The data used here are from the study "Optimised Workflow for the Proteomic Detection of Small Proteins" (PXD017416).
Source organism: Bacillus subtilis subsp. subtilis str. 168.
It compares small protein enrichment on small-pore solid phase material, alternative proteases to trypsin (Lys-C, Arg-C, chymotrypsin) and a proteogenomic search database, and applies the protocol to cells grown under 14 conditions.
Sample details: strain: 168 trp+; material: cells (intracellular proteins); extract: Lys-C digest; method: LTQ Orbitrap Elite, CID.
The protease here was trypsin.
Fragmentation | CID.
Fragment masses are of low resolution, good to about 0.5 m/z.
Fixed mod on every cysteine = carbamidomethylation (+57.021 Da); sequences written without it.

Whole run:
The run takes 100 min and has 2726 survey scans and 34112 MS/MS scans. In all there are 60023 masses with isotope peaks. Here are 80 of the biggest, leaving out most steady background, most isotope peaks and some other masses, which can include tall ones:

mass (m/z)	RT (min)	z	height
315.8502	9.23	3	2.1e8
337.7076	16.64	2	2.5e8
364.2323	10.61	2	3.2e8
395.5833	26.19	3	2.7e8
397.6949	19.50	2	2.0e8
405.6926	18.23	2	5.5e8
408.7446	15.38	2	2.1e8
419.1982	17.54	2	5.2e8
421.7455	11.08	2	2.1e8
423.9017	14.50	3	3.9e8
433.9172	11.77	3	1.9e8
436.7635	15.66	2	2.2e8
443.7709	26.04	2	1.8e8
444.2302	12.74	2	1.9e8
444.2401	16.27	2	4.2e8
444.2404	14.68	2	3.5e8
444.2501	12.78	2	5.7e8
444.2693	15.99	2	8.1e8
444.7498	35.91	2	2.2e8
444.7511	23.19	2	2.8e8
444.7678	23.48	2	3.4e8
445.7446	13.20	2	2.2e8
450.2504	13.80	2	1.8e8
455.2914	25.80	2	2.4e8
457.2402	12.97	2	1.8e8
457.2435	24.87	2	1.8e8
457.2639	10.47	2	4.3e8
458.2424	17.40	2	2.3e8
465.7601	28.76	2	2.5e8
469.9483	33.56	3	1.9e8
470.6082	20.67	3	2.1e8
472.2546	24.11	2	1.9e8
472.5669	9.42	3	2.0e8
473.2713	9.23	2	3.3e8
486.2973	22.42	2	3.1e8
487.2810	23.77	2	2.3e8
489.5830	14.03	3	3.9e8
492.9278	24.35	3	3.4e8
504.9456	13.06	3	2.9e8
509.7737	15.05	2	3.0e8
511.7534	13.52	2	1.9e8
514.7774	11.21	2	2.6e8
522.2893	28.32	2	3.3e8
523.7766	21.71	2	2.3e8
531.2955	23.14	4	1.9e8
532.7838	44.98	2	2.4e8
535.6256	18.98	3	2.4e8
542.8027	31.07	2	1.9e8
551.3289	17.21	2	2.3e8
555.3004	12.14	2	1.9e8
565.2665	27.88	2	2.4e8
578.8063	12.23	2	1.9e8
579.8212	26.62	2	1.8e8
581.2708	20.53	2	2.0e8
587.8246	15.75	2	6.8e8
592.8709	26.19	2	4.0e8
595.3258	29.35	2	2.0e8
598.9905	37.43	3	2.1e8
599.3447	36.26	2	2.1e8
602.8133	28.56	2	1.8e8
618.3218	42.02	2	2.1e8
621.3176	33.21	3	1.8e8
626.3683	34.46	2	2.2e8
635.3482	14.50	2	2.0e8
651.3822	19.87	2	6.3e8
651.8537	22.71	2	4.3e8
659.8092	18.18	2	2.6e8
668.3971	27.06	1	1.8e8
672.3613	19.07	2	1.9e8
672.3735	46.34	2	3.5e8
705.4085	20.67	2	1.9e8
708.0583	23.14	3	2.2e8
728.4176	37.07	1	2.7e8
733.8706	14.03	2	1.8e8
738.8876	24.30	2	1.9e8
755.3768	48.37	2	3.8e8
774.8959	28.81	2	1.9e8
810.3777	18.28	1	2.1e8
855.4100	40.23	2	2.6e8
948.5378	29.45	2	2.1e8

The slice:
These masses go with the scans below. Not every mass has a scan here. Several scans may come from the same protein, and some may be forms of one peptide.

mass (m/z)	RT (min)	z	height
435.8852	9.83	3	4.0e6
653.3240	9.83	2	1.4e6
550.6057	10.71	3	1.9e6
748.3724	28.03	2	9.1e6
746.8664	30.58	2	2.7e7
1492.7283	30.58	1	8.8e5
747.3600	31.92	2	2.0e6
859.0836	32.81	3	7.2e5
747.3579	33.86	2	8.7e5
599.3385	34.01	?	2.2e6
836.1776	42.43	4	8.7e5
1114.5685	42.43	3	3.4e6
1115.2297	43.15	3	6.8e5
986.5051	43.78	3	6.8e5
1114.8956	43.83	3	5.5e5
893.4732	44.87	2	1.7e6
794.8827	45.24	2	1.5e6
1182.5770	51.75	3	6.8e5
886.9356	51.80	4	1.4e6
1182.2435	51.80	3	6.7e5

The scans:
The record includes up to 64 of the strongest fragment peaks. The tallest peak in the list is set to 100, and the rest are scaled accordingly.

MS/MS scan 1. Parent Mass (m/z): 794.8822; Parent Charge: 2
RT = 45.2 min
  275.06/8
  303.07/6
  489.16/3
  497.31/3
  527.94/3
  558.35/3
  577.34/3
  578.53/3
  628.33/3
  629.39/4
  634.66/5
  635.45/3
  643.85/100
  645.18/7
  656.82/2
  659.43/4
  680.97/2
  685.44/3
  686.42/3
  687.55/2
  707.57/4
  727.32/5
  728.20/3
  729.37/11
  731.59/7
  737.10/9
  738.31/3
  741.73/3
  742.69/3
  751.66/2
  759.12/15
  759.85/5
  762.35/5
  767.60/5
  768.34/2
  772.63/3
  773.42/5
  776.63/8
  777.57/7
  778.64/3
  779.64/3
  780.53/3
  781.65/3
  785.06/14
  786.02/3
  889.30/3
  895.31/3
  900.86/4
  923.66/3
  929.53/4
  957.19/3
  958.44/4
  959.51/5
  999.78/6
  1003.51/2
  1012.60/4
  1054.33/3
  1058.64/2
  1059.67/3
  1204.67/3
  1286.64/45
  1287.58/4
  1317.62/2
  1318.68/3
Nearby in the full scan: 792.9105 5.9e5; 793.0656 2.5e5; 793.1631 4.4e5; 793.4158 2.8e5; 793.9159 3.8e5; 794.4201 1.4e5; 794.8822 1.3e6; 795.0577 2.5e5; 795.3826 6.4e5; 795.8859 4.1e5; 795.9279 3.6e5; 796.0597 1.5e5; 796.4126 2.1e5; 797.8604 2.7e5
Fragment assignments: nothing assigned
Candidate peptides: no peptide assigned

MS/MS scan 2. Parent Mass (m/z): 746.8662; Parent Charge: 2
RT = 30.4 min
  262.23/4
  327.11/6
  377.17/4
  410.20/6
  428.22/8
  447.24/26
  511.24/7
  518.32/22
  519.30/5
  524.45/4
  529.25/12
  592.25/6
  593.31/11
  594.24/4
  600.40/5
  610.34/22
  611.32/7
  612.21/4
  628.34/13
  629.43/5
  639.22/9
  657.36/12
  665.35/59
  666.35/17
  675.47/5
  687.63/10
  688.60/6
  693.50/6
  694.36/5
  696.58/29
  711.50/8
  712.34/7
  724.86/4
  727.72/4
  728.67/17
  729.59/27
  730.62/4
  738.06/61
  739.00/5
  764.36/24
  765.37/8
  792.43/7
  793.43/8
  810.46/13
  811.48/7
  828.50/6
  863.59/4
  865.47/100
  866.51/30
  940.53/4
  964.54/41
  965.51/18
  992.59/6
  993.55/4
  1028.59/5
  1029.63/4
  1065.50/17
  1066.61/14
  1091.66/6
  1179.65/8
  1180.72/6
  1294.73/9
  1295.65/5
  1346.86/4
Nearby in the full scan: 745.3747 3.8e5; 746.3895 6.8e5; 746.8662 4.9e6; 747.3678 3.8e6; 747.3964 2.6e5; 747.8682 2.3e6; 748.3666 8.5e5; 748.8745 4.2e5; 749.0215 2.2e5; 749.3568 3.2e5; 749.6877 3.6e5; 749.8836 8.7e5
Fragment assignments:
- 865.47: y8
- 738.06: p-18^2+
- 665.35: y6
- 964.54: y9
- 866.51: y8 M+1
- 696.58: y13^2+
- 447.24: y4
- 764.36: y7
- 518.32: y5
- 610.34: b6-18
- 965.51: y9 M+1
- 1065.50: y10
- 666.35: y6 M+1
- 1066.61: y10 M+1
- 810.46: b8-18
- 628.34: b6
- 529.25: b5
- 1294.73: y12
- 1179.65: y11
- 711.50: b7-18
- 428.22: b4
- 765.37: y7 M+1
- 511.24: b5-18
- 1180.72: y11 M+1
- 410.20: b4-18
- 828.50: b8
- 519.30: y5 M+1
- 1028.59: b10-18
- 1295.65: y12 M+1
- 600.40: a6
- 629.43: b6 M+1
- 262.23: y2
Candidate peptides: {"TPDNTVTVFAGQDK": "near certain, 99%"}

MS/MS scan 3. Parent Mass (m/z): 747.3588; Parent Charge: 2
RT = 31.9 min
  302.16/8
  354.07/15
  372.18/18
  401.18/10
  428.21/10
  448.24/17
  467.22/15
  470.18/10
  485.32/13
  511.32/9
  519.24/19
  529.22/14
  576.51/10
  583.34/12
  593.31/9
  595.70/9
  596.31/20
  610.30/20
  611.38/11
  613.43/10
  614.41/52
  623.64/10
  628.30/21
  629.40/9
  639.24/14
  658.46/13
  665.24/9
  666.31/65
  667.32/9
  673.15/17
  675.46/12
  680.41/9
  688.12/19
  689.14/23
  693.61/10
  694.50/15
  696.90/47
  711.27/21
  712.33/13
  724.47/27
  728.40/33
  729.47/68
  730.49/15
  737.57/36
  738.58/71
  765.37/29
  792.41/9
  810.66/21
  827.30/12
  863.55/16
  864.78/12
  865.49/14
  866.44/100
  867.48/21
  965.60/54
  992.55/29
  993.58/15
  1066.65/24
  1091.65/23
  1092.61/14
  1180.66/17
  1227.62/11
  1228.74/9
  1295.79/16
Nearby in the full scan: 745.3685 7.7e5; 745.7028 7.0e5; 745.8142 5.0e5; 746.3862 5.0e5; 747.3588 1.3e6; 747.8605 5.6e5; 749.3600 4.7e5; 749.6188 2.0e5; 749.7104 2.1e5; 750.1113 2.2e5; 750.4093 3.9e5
Relative to scan 2, the neutral mass is about 0.99 Da heavier. The peaks in common include that scan's b4, b5, b6 and y13^2+.
Fragment assignments:
- 866.44: y8
- 738.58: p-18^2+
- 729.47: b7
- 666.31: y6
- 965.60: y9
- 696.90: y13^2+
- 765.37: y7
- 1066.65: y10
- 711.27: b7-18
- 628.30: b6
- 867.48: y8 M+1
- 610.30: b6-18
- 519.24: y5
- 1180.66: y11
- 448.24: y4
- 730.49: b7 M+1
- 529.22: b5
- 428.21: b4
- 667.32: y6 M+1
- 511.32: b5-18
- 629.40: b6 M+1
Candidate peptides: {"TPDNTVTVFAGQ[Deamidated]DK": "very likely, 95%"}

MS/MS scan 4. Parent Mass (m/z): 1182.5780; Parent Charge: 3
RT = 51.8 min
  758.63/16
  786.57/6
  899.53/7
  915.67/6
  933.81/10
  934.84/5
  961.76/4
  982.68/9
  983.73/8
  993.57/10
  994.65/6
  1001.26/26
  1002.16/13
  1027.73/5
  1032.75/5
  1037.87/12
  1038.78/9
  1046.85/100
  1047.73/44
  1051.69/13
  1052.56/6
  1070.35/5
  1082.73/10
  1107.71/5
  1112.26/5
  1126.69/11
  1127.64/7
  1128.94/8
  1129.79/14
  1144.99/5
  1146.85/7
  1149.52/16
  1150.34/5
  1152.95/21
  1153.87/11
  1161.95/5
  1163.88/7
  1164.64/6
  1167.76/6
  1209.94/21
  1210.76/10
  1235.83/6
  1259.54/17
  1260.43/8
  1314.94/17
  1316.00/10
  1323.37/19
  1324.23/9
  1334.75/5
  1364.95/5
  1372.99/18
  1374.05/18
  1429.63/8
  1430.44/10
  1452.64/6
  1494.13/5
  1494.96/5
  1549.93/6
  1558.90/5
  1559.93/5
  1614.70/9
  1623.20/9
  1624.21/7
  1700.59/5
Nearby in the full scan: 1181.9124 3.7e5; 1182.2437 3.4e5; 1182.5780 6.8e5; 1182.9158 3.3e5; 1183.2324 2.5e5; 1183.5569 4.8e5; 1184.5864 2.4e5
Fragment assignments:
- 1046.85: y17^2+
- 1209.94: y20^2+
- 1152.95: y19^2+
- 1372.99: y23^2+
- 1259.54: y21^2+
- 758.63: y6
- 1126.69: b9
- 933.81: y15^2+
- 1082.73: y27^3+
- 1623.20: y27^2+
- 1429.63: y24^2+
- 899.53: b7
- 1127.64: b9 M+1
- 1452.64: b12
- 1558.90: y26^2+
- 1107.71: y9
- 961.76: b16^2+
Candidate peptides: {"WLEEELVQVNPDPESREEEQ[Deamidated]FSDLLTRQK with an M+1 precursor": "likely, 80%", "WLEEELVQVNPDPESREEEQFSDLLTRQ[Deamidated]K with an M+1 precursor": "long shot, 5%"}

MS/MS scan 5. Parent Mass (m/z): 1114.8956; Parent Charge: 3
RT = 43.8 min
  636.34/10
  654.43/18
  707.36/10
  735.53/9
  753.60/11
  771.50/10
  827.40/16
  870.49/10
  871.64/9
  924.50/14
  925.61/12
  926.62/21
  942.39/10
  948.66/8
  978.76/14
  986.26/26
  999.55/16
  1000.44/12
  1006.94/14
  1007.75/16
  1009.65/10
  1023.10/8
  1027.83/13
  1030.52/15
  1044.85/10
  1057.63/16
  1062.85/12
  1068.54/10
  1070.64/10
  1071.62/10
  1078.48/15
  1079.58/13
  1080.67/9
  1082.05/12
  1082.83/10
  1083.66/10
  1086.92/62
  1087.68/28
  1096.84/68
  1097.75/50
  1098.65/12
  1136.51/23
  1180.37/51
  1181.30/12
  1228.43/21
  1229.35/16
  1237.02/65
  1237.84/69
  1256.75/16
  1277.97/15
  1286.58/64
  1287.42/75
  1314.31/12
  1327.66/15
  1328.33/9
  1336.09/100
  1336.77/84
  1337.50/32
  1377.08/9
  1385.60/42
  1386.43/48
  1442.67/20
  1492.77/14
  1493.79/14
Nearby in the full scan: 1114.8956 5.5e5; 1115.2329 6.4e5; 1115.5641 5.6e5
Fragment assignments:
- 1336.09: y26^2+
- 1237.02: y24^2+
- 1286.58: y25^2+
- 1086.92: y21^2+
- 1180.37: y23^2+
- 1385.60: y27^2+
- 1136.51: y22^2+
- 654.43: b7-18
- 827.40: y16^2+
- 1256.75: y12
- 999.55: y9-18
- 1006.94: y20^2+
- 1492.77: y29^2+
- 978.76: y19^2+
- 1314.31: b27^2+
- 1000.44: y9-18 M+1
- 1083.66: b22-18^2+
- 870.49: b9
- 771.50: b8
- 1070.64: y10-18
Candidate peptides: {"AEGTTLVVVNSVCGCAAGLARPAATQ[Deamidated]AVLQNDK": "long shot, 30%", "AEGTTLVVVNSVCGCAAGLARPAATQAVLQN[Deamidated]DK": "long shot, 25%", "AEGTTLVVVNSVCGCAAGLARPAATQAVLQ[Deamidated]NDK": "long shot, 25%"}
The doubt is over which residue is modified.

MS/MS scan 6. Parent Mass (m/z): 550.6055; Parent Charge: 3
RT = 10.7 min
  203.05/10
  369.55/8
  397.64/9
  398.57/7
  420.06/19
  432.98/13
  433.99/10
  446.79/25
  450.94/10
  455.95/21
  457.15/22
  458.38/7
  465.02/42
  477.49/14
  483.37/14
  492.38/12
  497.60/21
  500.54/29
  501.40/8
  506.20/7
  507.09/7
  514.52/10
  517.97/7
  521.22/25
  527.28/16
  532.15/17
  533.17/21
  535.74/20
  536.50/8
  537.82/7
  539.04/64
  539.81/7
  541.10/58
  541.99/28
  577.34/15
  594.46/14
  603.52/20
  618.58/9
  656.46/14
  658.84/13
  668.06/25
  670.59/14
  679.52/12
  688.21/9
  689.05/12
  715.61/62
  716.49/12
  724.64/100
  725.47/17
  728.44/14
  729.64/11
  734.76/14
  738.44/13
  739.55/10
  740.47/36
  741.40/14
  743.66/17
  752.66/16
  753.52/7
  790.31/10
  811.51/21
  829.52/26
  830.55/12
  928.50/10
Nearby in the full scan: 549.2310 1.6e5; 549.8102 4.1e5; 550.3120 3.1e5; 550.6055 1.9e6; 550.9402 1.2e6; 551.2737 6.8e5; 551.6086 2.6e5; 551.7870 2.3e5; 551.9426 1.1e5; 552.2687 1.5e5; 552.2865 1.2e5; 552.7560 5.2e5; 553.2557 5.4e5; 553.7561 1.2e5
Fragment assignments:
- 724.64: y12^2+
- 715.61: y12-18^2+
- 740.47: y6
- 668.06: y11^2+
- 811.51: y7
- 455.95: b8^2+
- 603.52: y10^2+
- 752.66: b13^2+
- 577.34: y5
- 741.40: y6 M+1
- 738.44: b6
- 203.05: b2
- 369.55: b6^2+
Candidate peptides: {"AMLERHTAYTNSQK": "near certain, 99%"}

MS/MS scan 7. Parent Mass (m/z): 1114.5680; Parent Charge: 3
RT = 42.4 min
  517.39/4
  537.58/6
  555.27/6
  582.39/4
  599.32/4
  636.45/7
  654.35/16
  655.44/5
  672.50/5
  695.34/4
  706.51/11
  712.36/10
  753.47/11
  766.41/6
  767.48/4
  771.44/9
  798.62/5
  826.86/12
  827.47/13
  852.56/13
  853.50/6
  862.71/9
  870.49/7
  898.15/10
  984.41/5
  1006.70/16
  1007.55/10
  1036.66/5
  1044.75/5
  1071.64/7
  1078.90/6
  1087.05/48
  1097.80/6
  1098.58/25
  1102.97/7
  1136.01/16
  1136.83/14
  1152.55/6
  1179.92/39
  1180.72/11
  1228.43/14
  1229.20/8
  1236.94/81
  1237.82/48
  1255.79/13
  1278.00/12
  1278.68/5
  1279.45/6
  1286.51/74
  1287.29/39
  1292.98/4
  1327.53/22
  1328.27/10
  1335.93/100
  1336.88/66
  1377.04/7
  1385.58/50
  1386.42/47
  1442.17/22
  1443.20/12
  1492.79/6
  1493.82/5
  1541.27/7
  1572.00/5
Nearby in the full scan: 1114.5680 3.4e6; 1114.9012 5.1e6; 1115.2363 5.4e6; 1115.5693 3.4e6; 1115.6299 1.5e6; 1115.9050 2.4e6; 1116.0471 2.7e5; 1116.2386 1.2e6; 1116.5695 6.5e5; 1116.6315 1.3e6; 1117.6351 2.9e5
Fragment assignments:
- 1335.93: y26^2+
- 1236.94: y24^2+
- 1286.51: y25^2+
- 1385.58: y27^2+
- 1179.92: y23^2+
- 1442.17: y28^2+
- 1136.01: y22^2+
- 654.35: b7-18
- 1006.70: y20^2+
- 1255.79: y12
- 852.56: b9-18
- 1278.00: b26^2+
- 826.86: y16^2+
- 706.51: y13^2+
- 753.47: b8-18
- 898.15: y18^2+
- 771.44: b8
- 862.71: y17^2+
- 1071.64: b11
- 870.49: b9
- 1152.55: b12-18
- 853.50: b9-18 M+1
- 555.27: b6-18
- 798.62: y15^2+
- 655.44: b7-18 M+1
- 672.50: b7
- 984.41: b10
Candidate peptides: {"AEGTTLVVVNSVCGCAAGLARPAATQAVLQNDK": "near certain, 99%"}

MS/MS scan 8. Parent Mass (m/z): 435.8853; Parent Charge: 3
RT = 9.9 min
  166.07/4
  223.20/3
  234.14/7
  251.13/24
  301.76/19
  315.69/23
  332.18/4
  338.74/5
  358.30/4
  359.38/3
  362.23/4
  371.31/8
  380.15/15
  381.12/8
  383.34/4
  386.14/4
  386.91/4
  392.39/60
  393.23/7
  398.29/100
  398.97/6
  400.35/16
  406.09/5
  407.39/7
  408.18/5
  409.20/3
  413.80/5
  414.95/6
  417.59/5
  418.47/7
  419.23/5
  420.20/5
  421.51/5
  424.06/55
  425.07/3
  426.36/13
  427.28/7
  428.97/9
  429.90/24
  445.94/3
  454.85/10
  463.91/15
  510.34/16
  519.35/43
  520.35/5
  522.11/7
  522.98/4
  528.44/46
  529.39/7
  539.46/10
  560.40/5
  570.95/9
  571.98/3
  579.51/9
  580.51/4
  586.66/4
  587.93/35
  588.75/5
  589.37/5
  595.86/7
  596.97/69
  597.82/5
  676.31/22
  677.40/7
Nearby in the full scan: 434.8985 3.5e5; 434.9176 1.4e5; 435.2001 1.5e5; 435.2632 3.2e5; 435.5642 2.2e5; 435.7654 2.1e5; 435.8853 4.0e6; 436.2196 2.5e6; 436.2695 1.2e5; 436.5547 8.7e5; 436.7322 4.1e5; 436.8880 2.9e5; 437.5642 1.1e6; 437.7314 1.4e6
Fragment assignments:
- 398.29: y10^3+ or y7-18^2+
- 596.97: y10^2+
- 424.06: b7^2+
- 528.44: y9^2+
- 587.93: y10-18^2+
- 251.13: b2
- 429.90: p-18^3+
- 315.69: b5^2+
- 676.31: y6
- 463.91: y8^2+
- 380.15: b3
- 454.85: y8-18^2+
- 570.95: b10-18^2+
- 677.40: y6 M+1
- 589.37: y5
- 332.18: y3
Candidate peptides: {"IHELHSEKPSE": "near certain, 99%"}

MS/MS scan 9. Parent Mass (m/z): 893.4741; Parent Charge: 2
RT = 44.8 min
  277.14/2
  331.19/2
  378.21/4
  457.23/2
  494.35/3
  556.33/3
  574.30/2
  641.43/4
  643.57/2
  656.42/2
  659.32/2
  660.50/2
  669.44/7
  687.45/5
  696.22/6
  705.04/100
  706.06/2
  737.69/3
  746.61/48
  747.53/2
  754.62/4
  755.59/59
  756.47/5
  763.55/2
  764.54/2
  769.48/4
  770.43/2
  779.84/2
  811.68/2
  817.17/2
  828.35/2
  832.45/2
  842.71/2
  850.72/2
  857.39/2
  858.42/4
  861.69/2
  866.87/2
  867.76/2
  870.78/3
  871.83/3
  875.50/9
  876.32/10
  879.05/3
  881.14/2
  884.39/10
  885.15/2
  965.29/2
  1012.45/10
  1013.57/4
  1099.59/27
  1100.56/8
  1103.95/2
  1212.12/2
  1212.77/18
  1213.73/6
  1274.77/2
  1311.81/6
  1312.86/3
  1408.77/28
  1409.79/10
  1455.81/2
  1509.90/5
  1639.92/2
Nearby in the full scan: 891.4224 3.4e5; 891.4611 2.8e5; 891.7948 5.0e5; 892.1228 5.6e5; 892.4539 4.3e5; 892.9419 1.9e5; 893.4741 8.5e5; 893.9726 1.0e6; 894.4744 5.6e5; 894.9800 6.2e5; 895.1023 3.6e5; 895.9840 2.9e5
Fragment assignments:
- 705.04: y12^2+
- 755.59: y13^2+
- 746.61: y13-18^2+
- 1408.77: y12
- 1099.59: y9
- 1212.77: y10
- 1409.79: y12 M+1
- 1012.45: y8
- 884.39: p-18^2+
- 1100.56: y9 M+1
- 669.44: b6-18
- 1213.73: y10 M+1
- 1311.81: y11
- 687.45: b6
- 378.21: b3
- 641.43: y5
- 769.48: y6
- 1013.57: y8 M+1
- 556.33: b5-18
- 494.35: y4
- 1312.86: y11 M+1
- 331.19: y3
- 770.43: y6 M+1
- 659.32: a6
- 1639.92: b14
- 1455.81: b12
Candidate peptides: {"LYTPVLSNEQFYALK": "near certain, 99%"}

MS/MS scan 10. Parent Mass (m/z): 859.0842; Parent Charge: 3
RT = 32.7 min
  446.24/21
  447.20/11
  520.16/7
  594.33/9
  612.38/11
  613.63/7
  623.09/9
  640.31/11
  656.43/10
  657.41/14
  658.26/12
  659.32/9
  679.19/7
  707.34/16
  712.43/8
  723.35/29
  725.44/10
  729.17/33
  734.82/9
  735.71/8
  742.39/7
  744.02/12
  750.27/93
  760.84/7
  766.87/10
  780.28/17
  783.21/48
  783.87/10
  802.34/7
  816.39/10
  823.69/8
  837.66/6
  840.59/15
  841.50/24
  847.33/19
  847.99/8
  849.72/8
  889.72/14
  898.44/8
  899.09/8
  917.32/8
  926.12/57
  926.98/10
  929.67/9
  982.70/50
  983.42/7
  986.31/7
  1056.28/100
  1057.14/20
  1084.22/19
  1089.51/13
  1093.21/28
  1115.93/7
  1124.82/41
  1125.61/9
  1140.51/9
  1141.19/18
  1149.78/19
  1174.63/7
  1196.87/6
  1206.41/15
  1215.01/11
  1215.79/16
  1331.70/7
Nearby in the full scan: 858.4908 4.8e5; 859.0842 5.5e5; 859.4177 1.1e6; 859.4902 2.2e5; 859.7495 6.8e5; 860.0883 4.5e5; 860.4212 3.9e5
Fragment assignments:
- 1056.28: y17^2+
- 750.27: y18^3+
- 926.12: y15^2+
- 982.70: y16^2+
- 783.21: y19^3+
- 1124.82: y18^2+
- 729.17: b18^3+
- 1093.21: b18^2+
- 1084.22: b18-18^2+
- 1149.78: b19^2+
- 780.28: y6
- 707.34: b6-18
- 1089.51: y9
- 744.02: b12^2+
- 612.38: b5
- 766.87: b19^3+
- 725.44: b6
- 816.39: y20^3+
- 594.33: b5-18
- 1140.51: b19-18^2+
- 623.09: b10^2+
- 898.44: b15^2+
- 1331.70: y11
- 520.16: y4
Candidate peptides: {"EVVHFIPRHEIEGHDMEEIMK": "near certain, 99%"}

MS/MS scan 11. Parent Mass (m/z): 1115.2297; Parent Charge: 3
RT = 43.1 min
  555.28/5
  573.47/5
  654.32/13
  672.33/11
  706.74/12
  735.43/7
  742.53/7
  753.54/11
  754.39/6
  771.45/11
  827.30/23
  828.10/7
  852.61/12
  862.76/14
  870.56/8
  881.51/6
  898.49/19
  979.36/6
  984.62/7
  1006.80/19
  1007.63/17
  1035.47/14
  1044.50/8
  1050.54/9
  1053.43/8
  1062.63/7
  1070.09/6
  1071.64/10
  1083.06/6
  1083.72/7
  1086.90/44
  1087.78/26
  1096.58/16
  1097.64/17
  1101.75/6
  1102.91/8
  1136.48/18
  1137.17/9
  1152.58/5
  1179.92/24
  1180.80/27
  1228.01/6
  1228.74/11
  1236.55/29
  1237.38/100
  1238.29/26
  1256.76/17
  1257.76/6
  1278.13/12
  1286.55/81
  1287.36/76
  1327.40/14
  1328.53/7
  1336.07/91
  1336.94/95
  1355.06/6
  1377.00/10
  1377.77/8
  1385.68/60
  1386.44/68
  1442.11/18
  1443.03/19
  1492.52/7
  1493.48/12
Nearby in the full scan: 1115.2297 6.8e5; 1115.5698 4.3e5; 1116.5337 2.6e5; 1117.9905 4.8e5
Fragment assignments:
- 1237.38: y24^2+
- 1336.07: y26^2+
- 1286.55: y25^2+
- 1385.68: y27^2+
- 1086.90: y21^2+
- 1179.92: y23^2+
- 827.30: y16^2+
- 898.49: y18^2+ or y8-18
- 1442.11: y28^2+
- 1136.48: y22^2+
- 1256.76: y12
- 1327.40: y26-18^2+
- 654.32: b7-18
- 753.54: b8-18
- 771.45: b8
- 672.33: b7
- 1071.64: b11
- 1044.50: b21^2+
- 870.56: b9
- 1083.72: b22-18^2+
- 984.62: b10
- 742.53: y14^2+
- 754.39: b8-18 M+1
- 1257.76: y12 M+1
- 1152.58: b12-18
- 573.47: b6
- 555.28: b6-18
Candidate peptides: {"AEGTTLVVVNSVCGCAAGLARPAATQ[Deamidated]AVLQNDK with an M+1 precursor": "very likely, 90%"}

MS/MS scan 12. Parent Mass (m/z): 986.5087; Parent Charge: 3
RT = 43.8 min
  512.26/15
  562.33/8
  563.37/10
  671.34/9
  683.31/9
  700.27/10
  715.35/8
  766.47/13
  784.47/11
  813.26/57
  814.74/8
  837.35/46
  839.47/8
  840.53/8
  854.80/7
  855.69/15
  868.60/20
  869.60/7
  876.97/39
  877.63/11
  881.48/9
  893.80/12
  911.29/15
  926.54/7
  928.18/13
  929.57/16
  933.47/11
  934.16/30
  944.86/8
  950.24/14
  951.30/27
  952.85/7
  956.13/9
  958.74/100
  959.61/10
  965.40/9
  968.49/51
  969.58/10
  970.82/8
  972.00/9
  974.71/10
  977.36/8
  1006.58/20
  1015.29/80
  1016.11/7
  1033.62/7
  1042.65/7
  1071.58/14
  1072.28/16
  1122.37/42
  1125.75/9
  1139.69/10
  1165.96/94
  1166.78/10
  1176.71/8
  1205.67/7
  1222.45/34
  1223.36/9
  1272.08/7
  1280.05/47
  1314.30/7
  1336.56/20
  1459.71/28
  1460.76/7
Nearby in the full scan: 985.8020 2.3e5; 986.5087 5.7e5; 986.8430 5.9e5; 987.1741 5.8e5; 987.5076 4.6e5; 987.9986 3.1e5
Fragment assignments:
- 958.74: y16^2+
- 1165.96: y20^2+
- 1015.29: y17^2+
- 813.26: y14^2+
- 968.49: y8-17
- 1280.05: y22^2+
- 1122.37: y19^2+
- 876.97: y15^2+
- 1222.45: y21^2+
- 934.16: y24^3+
- 1336.56: y23^2+
- 929.57: b9
- 1071.58: y18^2+
- 969.58: y8-17 M+1
- 715.35: b7
- 1205.67: b11
- 1042.65: b10
Candidate peptides: {"ASQLDLSTLLYQPEGVRTFQSPQNHK": "very likely, 90%"}

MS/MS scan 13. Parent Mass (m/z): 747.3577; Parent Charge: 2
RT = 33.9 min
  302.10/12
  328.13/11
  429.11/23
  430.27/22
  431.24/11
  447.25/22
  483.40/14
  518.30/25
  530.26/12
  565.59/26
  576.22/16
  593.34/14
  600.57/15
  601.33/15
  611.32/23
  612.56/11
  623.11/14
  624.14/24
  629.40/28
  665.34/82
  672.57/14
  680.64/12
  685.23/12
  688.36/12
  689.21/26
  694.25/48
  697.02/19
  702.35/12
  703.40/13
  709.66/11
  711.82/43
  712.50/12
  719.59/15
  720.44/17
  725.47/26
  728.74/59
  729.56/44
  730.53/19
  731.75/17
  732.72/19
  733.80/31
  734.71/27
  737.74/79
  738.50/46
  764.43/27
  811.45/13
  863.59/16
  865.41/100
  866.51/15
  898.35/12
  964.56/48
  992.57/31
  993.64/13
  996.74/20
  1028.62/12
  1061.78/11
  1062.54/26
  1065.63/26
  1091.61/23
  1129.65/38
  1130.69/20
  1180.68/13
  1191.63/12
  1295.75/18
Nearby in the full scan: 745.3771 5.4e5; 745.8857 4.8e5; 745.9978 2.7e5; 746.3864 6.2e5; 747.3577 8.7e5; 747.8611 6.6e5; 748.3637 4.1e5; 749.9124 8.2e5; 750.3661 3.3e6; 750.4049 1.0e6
Relative to scan 2, this peptide measures about 0.98 Da heavier. Recurring here: that scan's y4, y5, y6, y7, y8, y9, y10 and y13^2+.
Fragment assignments:
- 865.41: y8
- 665.34: y6
- 964.56: y9
- 629.40: b6
- 764.43: y7
- 1065.63: y10
- 518.30: y5
- 611.32: b6-18
- 429.11: b4
- 447.25: y4
- 697.02: y13^2+
- 1295.75: y12
- 601.33: a6
- 866.51: y8 M+1
- 811.45: b8-18
- 1180.68: y11
- 530.26: b5
- 702.35: a7
Candidate peptides: {"TPDN[Deamidated]TVTVFAGQDK": "near certain, 99%"}

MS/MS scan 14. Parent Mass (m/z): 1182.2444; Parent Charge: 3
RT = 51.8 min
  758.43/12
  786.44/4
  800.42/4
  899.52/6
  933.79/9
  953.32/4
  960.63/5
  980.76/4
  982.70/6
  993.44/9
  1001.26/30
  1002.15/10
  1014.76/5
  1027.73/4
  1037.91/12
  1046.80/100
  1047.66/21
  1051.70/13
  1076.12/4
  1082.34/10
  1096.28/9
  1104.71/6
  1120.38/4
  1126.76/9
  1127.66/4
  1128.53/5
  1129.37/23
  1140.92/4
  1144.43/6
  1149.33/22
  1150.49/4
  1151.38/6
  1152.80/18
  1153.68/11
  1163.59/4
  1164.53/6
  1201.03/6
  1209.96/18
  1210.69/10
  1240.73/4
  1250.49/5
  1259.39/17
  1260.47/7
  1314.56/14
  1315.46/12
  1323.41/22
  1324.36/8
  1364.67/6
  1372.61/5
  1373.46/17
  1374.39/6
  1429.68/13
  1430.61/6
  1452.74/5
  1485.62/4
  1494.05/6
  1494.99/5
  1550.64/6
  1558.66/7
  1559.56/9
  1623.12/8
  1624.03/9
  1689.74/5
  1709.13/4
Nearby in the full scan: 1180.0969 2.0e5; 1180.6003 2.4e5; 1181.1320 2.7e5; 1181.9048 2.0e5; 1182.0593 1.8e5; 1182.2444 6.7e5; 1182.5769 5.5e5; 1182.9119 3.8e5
Fragment assignments:
- 1046.80: y17^2+
- 1373.46: y23^2+
- 1429.68: y24^2+
- 758.43: y6
- 1624.03: y13
- 1126.76: b9
- 1104.71: y18^2+
- 899.52: b7
- 960.63: y8
- 1452.74: b12
- 1240.73: b10
- 800.42: b6
- 1027.73: b8
- 1127.66: b9 M+1
Candidate peptides: {"WLEEELVQVNPDPESREEEQ[Deamidated]FSDLLTRQK": "likely, 75%", "WLEEELVQVNPDPESR[Deamidated]EEEQFSDLLTRQK": "long shot, 5%"}
The doubt is over which residue is modified.

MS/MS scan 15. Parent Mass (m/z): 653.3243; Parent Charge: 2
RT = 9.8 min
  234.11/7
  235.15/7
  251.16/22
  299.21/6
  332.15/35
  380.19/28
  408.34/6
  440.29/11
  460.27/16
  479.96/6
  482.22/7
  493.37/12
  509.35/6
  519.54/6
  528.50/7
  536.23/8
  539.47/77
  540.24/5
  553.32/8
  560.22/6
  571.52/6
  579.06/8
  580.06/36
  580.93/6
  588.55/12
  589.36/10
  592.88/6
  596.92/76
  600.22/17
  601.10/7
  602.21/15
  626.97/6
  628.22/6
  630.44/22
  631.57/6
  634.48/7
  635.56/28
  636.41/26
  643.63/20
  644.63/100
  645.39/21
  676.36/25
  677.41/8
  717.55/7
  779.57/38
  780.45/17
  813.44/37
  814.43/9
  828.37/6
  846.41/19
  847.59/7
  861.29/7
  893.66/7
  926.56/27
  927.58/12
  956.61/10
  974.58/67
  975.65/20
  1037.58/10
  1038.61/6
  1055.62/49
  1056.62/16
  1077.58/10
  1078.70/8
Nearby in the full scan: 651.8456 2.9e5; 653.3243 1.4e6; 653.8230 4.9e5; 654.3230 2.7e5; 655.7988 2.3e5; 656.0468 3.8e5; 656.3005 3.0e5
The same neutral mass as scan 8, at another charge and at about the same time. Recurring here: that scan's b2, b3, y3, y5, y6, y9^2+ and y10^2+.
Fragment assignments:
- 644.63: p-18^2+
- 596.92: y10^2+
- 974.58: b8
- 1055.62: y9
- 813.44: y7
- 580.06: b10^2+
- 332.15: y3
- 380.19: b3
- 926.56: y8
- 676.36: y6
- 251.16: b2
- 630.44: b5
- 975.65: b8 M+1
- 846.41: b7
- 460.27: y4
- 1056.62: y9 M+1
- 493.37: b4
- 927.58: y8 M+1
- 1037.58: y9-18
- 589.36: y5
- 956.61: b8-18
- 814.43: y7 M+1
- 677.41: y6 M+1
- 235.15: y2
- 717.55: b6
- 528.50: y9^2+
- 847.59: b7 M+1
- 631.57: b5 M+1
- 828.37: b7-18
Candidate peptides: {"IHELHSEKPSE": "near certain, 99%"}

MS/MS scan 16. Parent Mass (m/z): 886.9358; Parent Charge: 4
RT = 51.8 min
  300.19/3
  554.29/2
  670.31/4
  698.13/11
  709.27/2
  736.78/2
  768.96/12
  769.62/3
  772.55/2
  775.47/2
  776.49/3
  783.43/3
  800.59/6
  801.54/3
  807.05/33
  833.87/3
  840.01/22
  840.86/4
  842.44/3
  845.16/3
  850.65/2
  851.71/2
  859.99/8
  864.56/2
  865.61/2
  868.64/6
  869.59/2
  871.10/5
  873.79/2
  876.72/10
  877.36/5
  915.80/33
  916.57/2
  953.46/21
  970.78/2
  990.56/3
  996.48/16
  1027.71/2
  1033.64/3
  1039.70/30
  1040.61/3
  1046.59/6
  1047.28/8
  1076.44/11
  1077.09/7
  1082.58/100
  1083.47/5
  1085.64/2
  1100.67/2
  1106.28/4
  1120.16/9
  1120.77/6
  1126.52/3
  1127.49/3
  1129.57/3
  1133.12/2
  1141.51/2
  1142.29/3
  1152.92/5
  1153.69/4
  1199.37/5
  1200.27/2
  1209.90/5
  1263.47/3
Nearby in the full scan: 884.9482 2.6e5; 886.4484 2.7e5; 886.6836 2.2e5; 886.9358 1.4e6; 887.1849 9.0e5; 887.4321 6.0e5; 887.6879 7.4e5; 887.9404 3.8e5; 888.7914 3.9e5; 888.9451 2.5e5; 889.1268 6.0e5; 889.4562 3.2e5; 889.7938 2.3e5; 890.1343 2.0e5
Fragment assignments:
- 1082.58: y27^3+
- 915.80: y23^3+
- 807.05: y20^3+
- 840.01: b14^2+ or y21^3+
- 953.46: y24^3+
- 996.48: y25^3+
- 768.96: y19^3+
- 1076.44: y27-18^3+
- 698.13: y17^3+
- 1120.16: y28^3+
- 1046.59: y17^2+
- 300.19: b2
- 1126.52: b9
Candidate peptides: {"WLEEELVQVNPDPESREEEQFSDLLTRQK with an M+1 precursor": "very likely, 85%"}

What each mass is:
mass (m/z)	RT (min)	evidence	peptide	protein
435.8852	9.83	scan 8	IHELHSEKPSE	rbfA
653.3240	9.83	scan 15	IHELHSEKPSE	rbfA
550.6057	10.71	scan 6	AMLERHTAYTNSQK	gltA
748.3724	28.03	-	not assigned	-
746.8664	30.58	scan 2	TPDNTVTVFAGQDK	brxA
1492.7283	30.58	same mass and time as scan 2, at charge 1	TPDNTVTVFAGQDK	brxA
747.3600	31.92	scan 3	TPDNTVTVFAGQ[Deamidated]DK	brxA
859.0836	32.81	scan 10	EVVHFIPRHEIEGHDMEEIMK	brxA
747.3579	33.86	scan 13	TPDN[Deamidated]TVTVFAGQDK	brxA
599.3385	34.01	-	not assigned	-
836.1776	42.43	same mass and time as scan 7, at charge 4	AEGTTLVVVNSVCGCAAGLARPAATQAVLQNDK	brxA
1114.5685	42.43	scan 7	AEGTTLVVVNSVCGCAAGLARPAATQAVLQNDK	brxA
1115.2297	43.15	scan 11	AEGTTLVVVNSVCGCAAGLARPAATQ[Deamidated]AVLQNDK with an M+1 precursor	brxA
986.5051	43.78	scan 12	ASQLDLSTLLYQPEGVRTFQSPQNHK	gltA
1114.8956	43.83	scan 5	AEGTTLVVVNSVCGCAAGLARPAATQ[Deamidated]AVLQNDK (only a guess)	brxA, if the peptide is right
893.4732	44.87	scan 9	LYTPVLSNEQFYALK	gltA
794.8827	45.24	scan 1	not assigned	-
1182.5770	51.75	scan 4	WLEEELVQVNPDPESREEEQ[Deamidated]FSDLLTRQK with an M+1 precursor (uncertain)	gltA
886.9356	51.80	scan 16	WLEEELVQVNPDPESREEEQFSDLLTRQK with an M+1 precursor	gltA
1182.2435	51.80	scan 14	WLEEELVQVNPDPESREEEQ[Deamidated]FSDLLTRQK (uncertain)	gltA, if the peptide is right

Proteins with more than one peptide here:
- Scans 2, 3, 7, 10, 11 and 13: 3 peptides of Bacilliredoxin BrxA (brxA, P54170). These scans cover residues 41-87 and 114-134 of its 144 residues. Scan 5 may belong here too.
- Scans 4, 6, 9, 12 and 16: 4 peptides of Glutamate synthase [NADPH] large chain (gltA, P39812). These scans cover residues 438-466, 559-573, 1191-1216 and 1438-1451 of its 1520 residues. Scan 14 may belong here too.